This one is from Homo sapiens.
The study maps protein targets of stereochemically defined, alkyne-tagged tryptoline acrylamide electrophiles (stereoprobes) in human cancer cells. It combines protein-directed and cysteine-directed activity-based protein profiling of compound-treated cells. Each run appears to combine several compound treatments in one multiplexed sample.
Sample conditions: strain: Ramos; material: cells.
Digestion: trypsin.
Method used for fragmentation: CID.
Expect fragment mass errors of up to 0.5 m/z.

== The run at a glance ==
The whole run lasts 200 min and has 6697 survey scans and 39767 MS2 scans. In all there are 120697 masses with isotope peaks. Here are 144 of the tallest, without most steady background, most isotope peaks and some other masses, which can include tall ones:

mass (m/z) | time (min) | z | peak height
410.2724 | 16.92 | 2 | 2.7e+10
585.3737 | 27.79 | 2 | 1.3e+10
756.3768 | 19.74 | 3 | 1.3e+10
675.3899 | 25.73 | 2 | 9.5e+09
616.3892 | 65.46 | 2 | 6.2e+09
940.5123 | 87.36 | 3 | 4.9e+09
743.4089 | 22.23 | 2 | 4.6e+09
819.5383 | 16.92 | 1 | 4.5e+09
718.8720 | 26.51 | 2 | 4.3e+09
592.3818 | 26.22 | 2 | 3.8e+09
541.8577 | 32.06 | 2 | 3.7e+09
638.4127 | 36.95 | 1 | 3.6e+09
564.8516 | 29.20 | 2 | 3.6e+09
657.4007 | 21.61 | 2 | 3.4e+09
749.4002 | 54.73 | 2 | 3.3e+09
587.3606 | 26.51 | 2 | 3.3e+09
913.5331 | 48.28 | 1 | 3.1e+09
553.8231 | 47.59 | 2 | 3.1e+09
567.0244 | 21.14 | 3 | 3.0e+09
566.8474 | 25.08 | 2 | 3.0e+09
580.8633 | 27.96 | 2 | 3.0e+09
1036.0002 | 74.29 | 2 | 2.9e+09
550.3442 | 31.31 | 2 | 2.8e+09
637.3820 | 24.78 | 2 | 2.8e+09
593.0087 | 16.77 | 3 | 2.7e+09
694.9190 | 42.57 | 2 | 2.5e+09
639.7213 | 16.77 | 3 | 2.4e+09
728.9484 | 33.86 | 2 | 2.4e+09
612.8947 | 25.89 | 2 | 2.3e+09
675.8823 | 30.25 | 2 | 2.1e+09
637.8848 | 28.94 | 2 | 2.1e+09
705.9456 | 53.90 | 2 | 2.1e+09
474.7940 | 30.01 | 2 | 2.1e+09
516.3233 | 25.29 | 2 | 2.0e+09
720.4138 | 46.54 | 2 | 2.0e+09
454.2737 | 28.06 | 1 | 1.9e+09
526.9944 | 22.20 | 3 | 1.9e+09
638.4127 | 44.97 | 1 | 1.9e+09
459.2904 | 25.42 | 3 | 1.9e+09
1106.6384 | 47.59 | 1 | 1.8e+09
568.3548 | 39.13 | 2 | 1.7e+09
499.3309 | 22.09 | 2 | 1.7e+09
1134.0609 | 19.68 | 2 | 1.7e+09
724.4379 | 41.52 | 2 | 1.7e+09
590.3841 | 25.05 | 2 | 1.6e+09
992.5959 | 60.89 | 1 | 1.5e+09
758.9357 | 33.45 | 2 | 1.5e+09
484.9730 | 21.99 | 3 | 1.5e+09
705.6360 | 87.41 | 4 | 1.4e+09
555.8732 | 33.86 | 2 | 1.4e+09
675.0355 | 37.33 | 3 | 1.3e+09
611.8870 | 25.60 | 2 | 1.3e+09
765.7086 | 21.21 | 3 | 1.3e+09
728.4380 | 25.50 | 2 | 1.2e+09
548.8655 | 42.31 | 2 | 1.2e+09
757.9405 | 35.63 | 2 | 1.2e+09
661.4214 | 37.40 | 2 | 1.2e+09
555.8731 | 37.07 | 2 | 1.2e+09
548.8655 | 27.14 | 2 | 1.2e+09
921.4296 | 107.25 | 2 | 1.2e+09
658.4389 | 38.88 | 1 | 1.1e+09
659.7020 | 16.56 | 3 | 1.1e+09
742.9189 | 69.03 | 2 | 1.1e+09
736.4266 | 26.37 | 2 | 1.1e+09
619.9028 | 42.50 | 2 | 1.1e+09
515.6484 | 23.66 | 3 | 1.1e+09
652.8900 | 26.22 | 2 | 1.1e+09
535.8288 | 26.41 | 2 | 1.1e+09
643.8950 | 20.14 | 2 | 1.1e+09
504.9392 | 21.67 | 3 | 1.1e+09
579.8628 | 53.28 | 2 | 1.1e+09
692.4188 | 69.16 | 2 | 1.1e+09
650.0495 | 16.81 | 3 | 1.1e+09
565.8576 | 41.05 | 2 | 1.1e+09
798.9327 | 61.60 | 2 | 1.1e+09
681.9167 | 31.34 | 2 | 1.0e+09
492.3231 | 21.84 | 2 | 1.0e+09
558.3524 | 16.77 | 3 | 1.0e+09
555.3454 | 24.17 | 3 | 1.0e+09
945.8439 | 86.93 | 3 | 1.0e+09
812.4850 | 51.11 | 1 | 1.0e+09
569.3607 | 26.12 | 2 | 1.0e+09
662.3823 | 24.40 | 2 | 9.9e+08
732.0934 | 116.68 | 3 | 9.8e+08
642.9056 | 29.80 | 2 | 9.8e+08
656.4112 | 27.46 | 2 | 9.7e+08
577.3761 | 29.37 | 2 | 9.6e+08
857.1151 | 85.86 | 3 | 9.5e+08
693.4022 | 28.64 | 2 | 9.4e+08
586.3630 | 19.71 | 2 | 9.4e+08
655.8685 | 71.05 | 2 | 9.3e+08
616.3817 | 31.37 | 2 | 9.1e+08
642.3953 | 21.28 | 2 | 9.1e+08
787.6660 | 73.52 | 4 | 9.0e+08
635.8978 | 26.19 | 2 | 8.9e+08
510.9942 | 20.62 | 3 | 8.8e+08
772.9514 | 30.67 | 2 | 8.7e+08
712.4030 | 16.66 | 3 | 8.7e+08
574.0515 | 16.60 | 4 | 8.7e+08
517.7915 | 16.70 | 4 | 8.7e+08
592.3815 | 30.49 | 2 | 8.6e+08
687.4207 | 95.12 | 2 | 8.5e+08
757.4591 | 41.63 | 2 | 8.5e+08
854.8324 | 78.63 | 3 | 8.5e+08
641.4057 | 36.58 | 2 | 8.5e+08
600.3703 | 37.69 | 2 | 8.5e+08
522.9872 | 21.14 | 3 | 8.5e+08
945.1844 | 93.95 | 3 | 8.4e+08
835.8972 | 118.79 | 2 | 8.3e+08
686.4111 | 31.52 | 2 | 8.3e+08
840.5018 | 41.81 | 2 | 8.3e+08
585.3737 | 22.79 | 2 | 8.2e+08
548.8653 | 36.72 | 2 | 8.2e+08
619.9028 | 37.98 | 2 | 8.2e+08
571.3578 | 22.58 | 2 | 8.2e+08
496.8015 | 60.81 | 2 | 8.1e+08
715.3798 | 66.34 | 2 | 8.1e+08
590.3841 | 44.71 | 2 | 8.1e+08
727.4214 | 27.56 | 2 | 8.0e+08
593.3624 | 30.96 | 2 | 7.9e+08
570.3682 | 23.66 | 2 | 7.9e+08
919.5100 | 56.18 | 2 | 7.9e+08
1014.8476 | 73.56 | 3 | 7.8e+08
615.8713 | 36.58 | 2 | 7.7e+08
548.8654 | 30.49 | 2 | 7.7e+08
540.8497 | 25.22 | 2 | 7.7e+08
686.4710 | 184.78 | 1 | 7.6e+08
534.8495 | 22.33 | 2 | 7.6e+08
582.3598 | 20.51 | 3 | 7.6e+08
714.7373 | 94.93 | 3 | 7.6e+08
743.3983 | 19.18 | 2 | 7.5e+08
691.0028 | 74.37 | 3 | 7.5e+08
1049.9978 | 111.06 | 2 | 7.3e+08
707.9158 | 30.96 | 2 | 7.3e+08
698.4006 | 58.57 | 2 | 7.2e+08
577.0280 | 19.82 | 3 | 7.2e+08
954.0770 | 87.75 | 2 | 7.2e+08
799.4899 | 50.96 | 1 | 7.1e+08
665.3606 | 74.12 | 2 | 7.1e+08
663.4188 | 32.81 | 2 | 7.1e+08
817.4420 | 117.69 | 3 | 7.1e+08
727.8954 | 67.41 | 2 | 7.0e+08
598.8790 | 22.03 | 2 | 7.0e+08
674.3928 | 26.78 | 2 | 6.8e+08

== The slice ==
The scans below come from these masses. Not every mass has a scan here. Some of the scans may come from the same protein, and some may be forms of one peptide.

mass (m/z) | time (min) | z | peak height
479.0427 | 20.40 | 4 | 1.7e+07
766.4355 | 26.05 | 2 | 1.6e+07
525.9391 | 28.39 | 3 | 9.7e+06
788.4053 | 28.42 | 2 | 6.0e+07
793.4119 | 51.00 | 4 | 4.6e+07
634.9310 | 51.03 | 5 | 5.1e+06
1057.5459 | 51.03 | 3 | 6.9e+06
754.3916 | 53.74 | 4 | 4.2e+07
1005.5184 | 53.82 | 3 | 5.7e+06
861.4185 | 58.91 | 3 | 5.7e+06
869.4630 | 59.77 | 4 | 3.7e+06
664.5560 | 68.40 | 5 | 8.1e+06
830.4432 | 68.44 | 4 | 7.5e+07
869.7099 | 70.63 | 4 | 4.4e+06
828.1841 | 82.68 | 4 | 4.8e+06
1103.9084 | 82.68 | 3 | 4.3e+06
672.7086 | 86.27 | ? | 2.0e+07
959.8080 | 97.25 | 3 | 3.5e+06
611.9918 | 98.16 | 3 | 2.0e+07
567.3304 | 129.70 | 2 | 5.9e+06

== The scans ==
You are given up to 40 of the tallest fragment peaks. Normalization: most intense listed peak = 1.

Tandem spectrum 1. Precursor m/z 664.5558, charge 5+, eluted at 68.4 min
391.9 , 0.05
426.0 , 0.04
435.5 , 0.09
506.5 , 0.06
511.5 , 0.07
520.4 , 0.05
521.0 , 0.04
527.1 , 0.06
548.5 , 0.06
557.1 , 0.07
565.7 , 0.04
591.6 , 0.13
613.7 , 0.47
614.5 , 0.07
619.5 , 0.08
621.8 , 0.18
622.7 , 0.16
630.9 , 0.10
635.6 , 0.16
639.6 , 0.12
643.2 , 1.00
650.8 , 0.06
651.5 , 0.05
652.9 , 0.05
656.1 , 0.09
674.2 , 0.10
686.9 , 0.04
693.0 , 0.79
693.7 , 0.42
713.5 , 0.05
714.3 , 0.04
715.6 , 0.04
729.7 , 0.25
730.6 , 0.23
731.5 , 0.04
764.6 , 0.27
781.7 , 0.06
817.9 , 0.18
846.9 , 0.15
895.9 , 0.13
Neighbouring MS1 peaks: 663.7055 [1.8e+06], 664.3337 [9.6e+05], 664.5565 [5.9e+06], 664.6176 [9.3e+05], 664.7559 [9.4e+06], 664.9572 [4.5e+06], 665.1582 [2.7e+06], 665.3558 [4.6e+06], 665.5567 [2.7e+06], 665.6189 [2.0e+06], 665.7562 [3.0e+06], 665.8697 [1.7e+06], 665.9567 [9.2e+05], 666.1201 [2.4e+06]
Leading candidate: [+304.2071]-TTQFSC[+57.0215]TLGEK[+304.2071]FEETTADGRK[+304.2071]
Estimated confidence: 99%
Source protein: Fatty acid-binding protein 5 (FABP5, Q01469)
Assignments: y13 3+ 693.0; y10 2+ 729.7; b3 635.6; y8 2+ 591.6; y11 3+ 630.9; y9 2+ 656.1; b5 2+ 435.5

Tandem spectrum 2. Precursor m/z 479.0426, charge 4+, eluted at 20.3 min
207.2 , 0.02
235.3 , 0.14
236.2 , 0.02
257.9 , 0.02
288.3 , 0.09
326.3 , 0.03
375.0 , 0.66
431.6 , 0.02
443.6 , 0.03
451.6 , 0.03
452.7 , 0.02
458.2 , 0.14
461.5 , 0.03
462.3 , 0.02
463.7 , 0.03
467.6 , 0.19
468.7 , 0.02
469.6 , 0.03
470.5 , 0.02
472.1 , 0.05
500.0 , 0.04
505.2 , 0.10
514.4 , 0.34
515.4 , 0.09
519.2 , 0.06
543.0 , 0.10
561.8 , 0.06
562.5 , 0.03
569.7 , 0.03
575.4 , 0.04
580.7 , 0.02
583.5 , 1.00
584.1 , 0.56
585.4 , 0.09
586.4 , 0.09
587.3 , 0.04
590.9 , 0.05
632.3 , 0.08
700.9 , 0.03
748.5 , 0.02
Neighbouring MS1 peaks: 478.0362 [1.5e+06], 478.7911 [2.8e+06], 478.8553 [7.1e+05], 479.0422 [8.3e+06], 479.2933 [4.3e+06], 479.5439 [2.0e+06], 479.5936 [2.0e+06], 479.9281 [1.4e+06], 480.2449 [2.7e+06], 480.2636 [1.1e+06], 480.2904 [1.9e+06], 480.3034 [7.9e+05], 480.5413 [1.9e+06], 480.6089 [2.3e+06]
Leading candidate: [+304.2071]-K[+304.2071]VTVEPHPELR
Estimated confidence: 99%
Source protein: Iron-sulfur cluster assembly factor IBA57, mitochondrial (IBA57, Q5T440)
Assignments: b5 2+ 583.5; y6 2+ 375.0; y4 514.4; b7 3+ 467.6; b9 3+ 543.0; y2 288.3; y4 M+1 515.4; y6 748.5

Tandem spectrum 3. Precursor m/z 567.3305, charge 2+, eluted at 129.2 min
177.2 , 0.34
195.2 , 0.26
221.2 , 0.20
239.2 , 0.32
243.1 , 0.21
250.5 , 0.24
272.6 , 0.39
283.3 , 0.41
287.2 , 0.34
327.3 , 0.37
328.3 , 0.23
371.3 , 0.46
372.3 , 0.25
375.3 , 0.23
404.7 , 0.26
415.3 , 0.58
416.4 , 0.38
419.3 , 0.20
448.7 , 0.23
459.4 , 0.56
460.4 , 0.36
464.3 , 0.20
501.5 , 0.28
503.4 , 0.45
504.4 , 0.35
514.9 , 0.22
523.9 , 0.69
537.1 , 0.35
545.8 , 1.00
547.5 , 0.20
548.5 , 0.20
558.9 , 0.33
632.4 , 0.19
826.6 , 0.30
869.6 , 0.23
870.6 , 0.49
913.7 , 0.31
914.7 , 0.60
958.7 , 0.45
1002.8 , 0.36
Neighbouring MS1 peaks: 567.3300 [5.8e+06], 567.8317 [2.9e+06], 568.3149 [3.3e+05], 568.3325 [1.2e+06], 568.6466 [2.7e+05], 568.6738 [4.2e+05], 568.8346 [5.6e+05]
Leading candidate: not identified

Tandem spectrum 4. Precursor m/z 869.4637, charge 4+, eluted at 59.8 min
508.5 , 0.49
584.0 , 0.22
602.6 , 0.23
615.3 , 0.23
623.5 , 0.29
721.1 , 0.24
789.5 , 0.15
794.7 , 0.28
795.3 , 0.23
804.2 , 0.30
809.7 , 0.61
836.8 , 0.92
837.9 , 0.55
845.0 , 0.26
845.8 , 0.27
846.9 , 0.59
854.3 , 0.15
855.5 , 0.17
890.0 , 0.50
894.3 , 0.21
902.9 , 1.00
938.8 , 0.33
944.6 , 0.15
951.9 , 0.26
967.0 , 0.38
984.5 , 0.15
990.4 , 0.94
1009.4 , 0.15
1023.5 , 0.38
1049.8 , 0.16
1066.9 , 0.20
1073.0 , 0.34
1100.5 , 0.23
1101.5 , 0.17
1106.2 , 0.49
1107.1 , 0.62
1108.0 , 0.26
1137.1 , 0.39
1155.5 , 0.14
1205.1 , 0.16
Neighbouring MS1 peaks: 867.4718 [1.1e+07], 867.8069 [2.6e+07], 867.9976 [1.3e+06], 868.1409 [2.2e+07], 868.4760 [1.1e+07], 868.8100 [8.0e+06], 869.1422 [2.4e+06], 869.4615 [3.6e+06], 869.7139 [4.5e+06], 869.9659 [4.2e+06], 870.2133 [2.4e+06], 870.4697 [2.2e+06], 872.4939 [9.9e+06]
Leading candidate: [+304.2071]-K[+304.2071]TQTVC[+57.0215]NFTDGALVQHQEWDGK[+304.2071]
Estimated confidence: 99%
Source protein: Fatty acid-binding protein 5 (FABP5, Q01469)
Assignments: b10 2+ 902.9; y12 2+ 836.8; y4 809.7; b17 3+ 846.9; y2 508.5; b15 2+ 1137.1; b13 2+ 1023.5; b12 2+ or b3 967.0; b14 2+ 1073.0; y5 938.8; y3 623.5; b8 2+ 794.7; b19 3+ 951.9; b7 2+ 721.1; y7 2+ 602.6; y13 2+ 894.3; y6 or y16-NH3 2+ 1066.9; y6-NH3 1049.8; y14 2+ 944.6; y17 2+ 1155.5

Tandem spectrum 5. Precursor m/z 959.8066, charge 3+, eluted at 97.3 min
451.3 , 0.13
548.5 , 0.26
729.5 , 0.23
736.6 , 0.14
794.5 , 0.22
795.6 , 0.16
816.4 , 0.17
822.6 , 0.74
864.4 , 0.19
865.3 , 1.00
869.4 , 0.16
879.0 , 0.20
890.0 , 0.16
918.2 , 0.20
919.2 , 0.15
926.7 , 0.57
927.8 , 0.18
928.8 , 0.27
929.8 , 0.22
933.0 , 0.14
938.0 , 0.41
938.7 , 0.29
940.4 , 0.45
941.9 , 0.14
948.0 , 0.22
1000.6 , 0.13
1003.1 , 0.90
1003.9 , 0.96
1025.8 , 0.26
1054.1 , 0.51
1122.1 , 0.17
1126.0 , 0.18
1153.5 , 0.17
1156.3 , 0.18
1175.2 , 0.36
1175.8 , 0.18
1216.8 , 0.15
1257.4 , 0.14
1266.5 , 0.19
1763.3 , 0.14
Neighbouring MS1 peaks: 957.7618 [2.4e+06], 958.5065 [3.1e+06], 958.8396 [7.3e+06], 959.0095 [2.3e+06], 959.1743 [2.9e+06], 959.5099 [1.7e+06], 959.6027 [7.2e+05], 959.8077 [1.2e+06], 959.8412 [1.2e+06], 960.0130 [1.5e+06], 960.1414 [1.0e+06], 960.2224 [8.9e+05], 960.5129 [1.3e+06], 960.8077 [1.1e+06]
Leading candidate: [+304.2071]-TTQFSC[+47.9847]TLGEK[+304.2071]FEETTADGR
Estimated confidence: 40%
Not ruled out: something unlisted (confidence 60%)
Source protein: Fatty acid-binding protein 5 (FABP5, Q01469), if the peptide is right
Assignments: y12 2+ 822.6; b11 2+ 926.7; y10 2+ 729.5; b11-H2O 2+ 918.2; y13 2+ 879.0; b17 2+ 1266.5; y17 2+ 1122.1; b5 869.4; b17-H2O 2+ 1257.4; b12 2+ 1000.6

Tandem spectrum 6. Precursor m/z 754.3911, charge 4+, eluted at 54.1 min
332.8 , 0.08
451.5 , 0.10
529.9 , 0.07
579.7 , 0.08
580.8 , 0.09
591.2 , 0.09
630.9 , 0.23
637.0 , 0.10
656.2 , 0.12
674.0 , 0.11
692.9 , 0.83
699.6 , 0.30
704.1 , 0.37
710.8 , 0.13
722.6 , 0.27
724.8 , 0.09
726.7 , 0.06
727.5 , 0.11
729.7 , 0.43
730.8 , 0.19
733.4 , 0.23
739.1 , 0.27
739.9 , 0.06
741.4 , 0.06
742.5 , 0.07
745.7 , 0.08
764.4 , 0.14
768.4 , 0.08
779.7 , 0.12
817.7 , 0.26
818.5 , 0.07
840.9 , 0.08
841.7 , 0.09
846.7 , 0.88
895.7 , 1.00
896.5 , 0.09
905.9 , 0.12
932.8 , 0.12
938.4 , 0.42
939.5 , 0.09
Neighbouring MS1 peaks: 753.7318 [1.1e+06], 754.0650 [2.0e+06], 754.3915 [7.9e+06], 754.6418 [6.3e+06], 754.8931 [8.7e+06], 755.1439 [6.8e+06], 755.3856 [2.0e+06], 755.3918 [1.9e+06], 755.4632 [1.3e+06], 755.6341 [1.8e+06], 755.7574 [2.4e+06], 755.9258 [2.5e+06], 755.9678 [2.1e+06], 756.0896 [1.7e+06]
Relative to scan 1, the neutral mass is about 304.21 Da lighter. Shared peaks include scan 1's y9 2+, y10 2+ and y13 3+.
Leading candidate: TTQFSC[+57.0215]TLGEK[+304.2071]FEETTADGRK[+304.2071]
Estimated confidence: 99%
Source protein: Fatty acid-binding protein 5 (FABP5, Q01469)
Assignments: y18 3+ 895.7; y17 3+ 846.7; y13 3+ 692.9; y10 2+ 729.7; y19 3+ 938.4; y16 3+ 817.7; y15 3+ 764.4; b11 2+ or y4 779.7; y9 2+ 656.2; y12 3+ 674.0; y1 451.5

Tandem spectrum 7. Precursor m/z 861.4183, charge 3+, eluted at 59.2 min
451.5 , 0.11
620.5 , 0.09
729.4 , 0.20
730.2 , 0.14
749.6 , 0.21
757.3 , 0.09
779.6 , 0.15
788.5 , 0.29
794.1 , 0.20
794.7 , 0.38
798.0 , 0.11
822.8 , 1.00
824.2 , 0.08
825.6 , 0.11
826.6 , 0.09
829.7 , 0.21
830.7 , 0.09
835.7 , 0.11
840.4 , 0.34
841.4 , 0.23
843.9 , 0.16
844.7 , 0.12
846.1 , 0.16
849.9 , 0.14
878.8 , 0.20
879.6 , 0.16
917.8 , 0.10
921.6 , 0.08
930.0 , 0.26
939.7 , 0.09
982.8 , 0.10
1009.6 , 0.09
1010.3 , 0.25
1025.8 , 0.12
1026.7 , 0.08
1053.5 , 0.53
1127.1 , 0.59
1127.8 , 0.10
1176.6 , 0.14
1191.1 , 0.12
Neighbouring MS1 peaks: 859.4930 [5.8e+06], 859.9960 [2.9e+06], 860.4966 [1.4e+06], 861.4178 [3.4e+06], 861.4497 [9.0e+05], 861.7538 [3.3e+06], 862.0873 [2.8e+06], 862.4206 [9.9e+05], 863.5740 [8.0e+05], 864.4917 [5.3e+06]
Leading candidate: TTQFSC[+57.0215]TLGEK[+304.2071]FEETTADGR
Estimated confidence: 99%
Source protein: Fatty acid-binding protein 5 (FABP5, Q01469)
Assignments: y12 2+ 822.8; y16 2+ 1053.5; y7 749.6; y11 2+ 794.1; b11 2+ 779.6; y9 1025.8; b13 2+ 917.8; y15 2+ 1009.6; y6 620.5; b8 939.7; y9 M+1 1026.7; b8-H2O 921.6

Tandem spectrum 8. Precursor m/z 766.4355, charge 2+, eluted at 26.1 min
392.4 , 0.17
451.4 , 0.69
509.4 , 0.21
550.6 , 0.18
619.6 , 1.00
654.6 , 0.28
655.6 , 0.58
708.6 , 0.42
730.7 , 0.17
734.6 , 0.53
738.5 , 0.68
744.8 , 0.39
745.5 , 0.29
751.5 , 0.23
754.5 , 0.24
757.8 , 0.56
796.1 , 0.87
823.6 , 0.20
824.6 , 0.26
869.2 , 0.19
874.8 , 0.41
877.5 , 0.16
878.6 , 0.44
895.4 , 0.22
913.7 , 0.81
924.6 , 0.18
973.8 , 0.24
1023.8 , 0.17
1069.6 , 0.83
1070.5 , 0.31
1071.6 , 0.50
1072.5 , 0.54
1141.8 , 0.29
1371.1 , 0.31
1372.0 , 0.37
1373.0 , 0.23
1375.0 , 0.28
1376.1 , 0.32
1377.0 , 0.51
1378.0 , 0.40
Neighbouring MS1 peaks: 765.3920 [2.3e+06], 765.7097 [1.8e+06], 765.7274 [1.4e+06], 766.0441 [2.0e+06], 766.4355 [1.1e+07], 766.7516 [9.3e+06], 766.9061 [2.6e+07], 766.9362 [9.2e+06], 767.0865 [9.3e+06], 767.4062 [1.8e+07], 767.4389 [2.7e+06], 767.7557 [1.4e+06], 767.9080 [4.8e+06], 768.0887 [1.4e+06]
Leading candidate: [+304.2071]-GFTSSEPAK[+304.2071]
Estimated confidence: 90%
Source protein: Protein phosphatase 1D (PPM1D, O15297)
Assignments: y3 619.6; b6 913.7; y1 451.4; precursor-H2O 2+ 757.8; b6-H2O 895.4; b2 509.4; y7 1023.8; y4-H2O 730.7

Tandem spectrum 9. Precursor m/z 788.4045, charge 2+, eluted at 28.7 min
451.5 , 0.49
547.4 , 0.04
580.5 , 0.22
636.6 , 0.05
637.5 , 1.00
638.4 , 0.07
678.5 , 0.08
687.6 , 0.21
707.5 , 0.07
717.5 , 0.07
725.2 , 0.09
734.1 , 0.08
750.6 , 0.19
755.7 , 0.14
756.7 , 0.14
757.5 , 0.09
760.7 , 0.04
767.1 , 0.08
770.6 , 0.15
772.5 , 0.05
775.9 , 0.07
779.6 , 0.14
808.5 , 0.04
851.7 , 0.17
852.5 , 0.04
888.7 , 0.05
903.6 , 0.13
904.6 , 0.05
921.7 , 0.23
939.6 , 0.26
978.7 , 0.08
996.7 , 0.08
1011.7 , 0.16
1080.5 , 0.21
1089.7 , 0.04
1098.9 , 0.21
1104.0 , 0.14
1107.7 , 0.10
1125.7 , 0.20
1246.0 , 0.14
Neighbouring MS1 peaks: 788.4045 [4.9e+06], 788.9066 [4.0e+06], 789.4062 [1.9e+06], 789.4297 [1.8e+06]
Leading candidate: TTQFSC[+57.0215]TLGEK[+304.2071]
Estimated confidence: 99%
Source protein: Fatty acid-binding protein 5 (FABP5, Q01469)
Assignments: y3 637.5; y1 451.5; b8 939.6; b8-H2O 921.7; y2 580.5; y7 1098.9; y9 2+ 687.6; b10 1125.7; y4 750.6; y5 851.7; y6 1011.7; precursor-H2O 2+ 779.6; y8 1246.0; b10-H2O 1107.7; y9-H2O 2+ 678.5; b9-H2O 978.7; b9 996.7; y3 M+1 638.4; b6-H2O 707.5; b7-H2O 808.5; b5-H2O 547.4; y5 M+1 852.5

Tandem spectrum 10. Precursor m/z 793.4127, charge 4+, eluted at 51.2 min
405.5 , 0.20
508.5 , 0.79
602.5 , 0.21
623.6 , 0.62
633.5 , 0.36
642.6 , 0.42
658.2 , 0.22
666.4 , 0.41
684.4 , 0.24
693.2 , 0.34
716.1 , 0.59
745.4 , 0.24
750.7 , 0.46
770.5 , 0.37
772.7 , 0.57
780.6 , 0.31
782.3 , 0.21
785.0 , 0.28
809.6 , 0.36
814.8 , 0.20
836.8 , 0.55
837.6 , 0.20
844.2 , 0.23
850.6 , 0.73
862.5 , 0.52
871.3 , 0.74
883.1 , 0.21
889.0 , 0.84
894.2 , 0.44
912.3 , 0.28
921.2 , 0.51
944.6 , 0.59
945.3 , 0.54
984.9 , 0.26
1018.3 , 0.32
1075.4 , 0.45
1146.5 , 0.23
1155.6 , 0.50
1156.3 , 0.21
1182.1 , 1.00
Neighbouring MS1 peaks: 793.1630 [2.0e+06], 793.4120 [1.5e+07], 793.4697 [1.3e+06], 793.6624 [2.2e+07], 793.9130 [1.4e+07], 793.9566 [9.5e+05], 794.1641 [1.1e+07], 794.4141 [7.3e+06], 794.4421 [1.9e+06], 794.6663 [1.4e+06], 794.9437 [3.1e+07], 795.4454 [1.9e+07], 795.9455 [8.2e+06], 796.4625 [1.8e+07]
Relative to scan 4, the neutral mass is about 304.20 Da lighter. The peaks in common include that scan's y2, y3, y4, y7 2+, y12 2+, y13 2+ and y14 2+. Shifted by that mass, divided by the ion's charge: that scan's b8 2+ to 642.6, b10 2+ to 750.7, b13 2+ to 871.3, b15 2+ to 984.9.
Leading candidate: K[+304.2071]TQTVC[+57.0215]NFTDGALVQHQEWDGK[+304.2071]
Estimated confidence: 98%
Source protein: Fatty acid-binding protein 5 (FABP5, Q01469)
Assignments: y2 508.5; b13 2+ 871.3; y3 623.6; y9 2+ 716.1; y14 2+ 944.6; y10 2+ 772.7; y12 2+ 836.8; b5 862.5; b10 2+ 750.7; y16 2+ 1075.4; y13 2+ 894.2; b8 2+ 642.6; y4 809.6; b9 2+ 693.2; y15 2+ 1018.3; b15 2+ 984.9; b17 3+ or b4-H2O 745.4; y17-H2O 2+ or y17-NH3 2+ 1146.5; y7 2+ 602.5; b12 2+ 814.8; a1 or y4 2+ 405.5

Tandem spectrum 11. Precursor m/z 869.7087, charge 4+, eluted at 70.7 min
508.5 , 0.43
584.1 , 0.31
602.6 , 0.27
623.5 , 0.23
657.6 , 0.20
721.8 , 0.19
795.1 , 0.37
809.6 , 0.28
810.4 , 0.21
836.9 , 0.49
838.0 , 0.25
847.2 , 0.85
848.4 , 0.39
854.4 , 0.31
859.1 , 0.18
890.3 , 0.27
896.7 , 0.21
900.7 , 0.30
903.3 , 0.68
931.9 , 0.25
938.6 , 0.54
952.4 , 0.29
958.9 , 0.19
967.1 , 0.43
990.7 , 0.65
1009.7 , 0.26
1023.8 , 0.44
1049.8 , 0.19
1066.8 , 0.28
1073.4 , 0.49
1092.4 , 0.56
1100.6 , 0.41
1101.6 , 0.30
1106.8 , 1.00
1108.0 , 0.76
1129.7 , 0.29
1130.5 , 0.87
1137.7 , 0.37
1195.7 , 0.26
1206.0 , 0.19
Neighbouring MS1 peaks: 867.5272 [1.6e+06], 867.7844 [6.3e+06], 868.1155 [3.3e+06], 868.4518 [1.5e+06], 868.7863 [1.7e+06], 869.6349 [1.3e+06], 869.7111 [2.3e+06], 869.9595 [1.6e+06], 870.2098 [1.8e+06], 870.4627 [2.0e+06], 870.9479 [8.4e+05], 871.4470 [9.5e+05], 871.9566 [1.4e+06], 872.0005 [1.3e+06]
Relative to scan 4, this peptide measures about 0.98 Da heavier. Shared peaks include that scan's b14 2+, b17 3+, y2, y3, y4, y5, y7 2+ and y12 2+.
Leading candidate: [+304.2071]-K[+304.2071]TQ[+0.9840]TVC[+57.0215]NFTDGALVQHQEWDGK[+304.2071]
Estimated confidence: 85%
Not ruled out: [+304.2071]-K[+304.2071]TQTVC[+57.0215]N[+0.9840]FTDGALVQHQEWDGK[+304.2071] (confidence 15%)
Source protein: Fatty acid-binding protein 5 (FABP5, Q01469)
Assignments, taking the likeliest candidate: b17 3+ 847.2; b10 2+ 903.3; y5 938.6; b14 2+ 1073.4; y12 2+ 836.9; b13 2+ 1023.8; b12 2+ 967.1; y2 508.5; b8 2+ 795.1; y6 1066.8; y4 809.6; b18 3+ 890.3; y7 2+ 602.6; y18-H2O 2+ 1195.7; b11 2+ 931.9; y3 623.5; b16 2+ 1206.0; b7 2+ 721.8

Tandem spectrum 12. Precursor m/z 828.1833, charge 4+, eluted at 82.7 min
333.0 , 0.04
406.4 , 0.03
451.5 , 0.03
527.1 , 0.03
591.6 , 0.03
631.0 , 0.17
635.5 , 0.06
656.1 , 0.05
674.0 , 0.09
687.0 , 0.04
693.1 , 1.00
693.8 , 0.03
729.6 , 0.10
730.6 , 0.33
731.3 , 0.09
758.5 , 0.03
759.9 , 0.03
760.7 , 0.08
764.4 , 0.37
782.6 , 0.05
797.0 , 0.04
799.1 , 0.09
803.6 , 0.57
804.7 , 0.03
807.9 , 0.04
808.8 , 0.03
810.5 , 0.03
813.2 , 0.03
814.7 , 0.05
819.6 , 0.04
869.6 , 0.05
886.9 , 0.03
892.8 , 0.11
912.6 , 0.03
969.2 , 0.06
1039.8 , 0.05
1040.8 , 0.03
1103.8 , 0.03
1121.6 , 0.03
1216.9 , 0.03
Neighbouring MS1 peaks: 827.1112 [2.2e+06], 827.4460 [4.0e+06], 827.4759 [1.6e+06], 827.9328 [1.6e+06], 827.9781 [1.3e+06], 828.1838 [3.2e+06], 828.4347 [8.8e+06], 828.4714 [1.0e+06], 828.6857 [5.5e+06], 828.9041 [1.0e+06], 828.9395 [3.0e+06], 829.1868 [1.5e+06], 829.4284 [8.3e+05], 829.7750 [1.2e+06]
Relative to scan 1, the neutral mass is about 9.04 Da lighter. Shared peaks include scan 1's b3, y8 2+, y9 2+, y10 2+, y11 3+ and y13 3+.
Leading candidate: [+304.2071]-TTQFSC[+47.9847]TLGEK[+304.2071]FEETTADGRK[+304.2071]
Estimated confidence: 85%
Not ruled out: something unlisted (confidence 15%)
Source protein: Fatty acid-binding protein 5 (FABP5, Q01469)
Assignments: y13 3+ 693.1; y15 3+ 764.4; y14 3+ 730.6; y11 3+ 631.0; y18 3+ 892.8; y10 2+ 729.6; y12 3+ 674.0; b3 635.5; y9 2+ 656.1; b5 869.6; b4 782.6; y3 2+ 333.0; y7 2+ 527.1; y8 2+ 591.6; b7 1121.6; y1 451.5; b1 406.4

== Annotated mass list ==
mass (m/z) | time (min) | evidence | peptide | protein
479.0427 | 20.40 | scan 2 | [+304.2071]-K[+304.2071]VTVEPHPELR | IBA57
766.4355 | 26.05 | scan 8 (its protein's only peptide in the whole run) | [+304.2071]-GFTSSEPAK[+304.2071] | PPM1D (rests on one peptide)
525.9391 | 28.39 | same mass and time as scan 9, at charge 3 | TTQFSC[+57.0215]TLGEK[+304.2071] | FABP5
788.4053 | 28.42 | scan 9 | TTQFSC[+57.0215]TLGEK[+304.2071] | FABP5
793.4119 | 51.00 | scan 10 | K[+304.2071]TQTVC[+57.0215]NFTDGALVQHQEWDGK[+304.2071] | FABP5
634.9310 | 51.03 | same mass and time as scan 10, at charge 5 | K[+304.2071]TQTVC[+57.0215]NFTDGALVQHQEWDGK[+304.2071] | FABP5
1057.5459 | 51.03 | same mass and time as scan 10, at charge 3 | K[+304.2071]TQTVC[+57.0215]NFTDGALVQHQEWDGK[+304.2071] | FABP5
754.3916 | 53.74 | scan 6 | TTQFSC[+57.0215]TLGEK[+304.2071]FEETTADGRK[+304.2071] | FABP5
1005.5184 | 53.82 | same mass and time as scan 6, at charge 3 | TTQFSC[+57.0215]TLGEK[+304.2071]FEETTADGRK[+304.2071] | FABP5
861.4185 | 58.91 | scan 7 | TTQFSC[+57.0215]TLGEK[+304.2071]FEETTADGR | FABP5
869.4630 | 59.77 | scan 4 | [+304.2071]-K[+304.2071]TQTVC[+57.0215]NFTDGALVQHQEWDGK[+304.2071] | FABP5
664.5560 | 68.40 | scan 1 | [+304.2071]-TTQFSC[+57.0215]TLGEK[+304.2071]FEETTADGRK[+304.2071] | FABP5
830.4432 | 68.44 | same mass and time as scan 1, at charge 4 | [+304.2071]-TTQFSC[+57.0215]TLGEK[+304.2071]FEETTADGRK[+304.2071] | FABP5
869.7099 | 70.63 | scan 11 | [+304.2071]-K[+304.2071]TQ[+0.9840]TVC[+57.0215]NFTDGALVQHQEWDGK[+304.2071] (site uncertain) | FABP5
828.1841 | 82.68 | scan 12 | [+304.2071]-TTQFSC[+47.9847]TLGEK[+304.2071]FEETTADGRK[+304.2071] | FABP5
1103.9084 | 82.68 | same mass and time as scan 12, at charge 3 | [+304.2071]-TTQFSC[+47.9847]TLGEK[+304.2071]FEETTADGRK[+304.2071] | FABP5
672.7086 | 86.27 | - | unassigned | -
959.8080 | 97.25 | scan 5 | [+304.2071]-TTQFSC[+47.9847]TLGEK[+304.2071]FEETTADGR (only a guess) | FABP5, if the peptide is right
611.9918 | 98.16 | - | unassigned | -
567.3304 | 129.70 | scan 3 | unassigned | -

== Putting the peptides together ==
- Scans 1, 4, 6, 7, 9, 10, 11 and 12: 4 peptides of Fatty acid-binding protein 5 (FABP5, Q01469). These scans cover residues 62-103 of its 135 residues. Scan 5 may belong here too.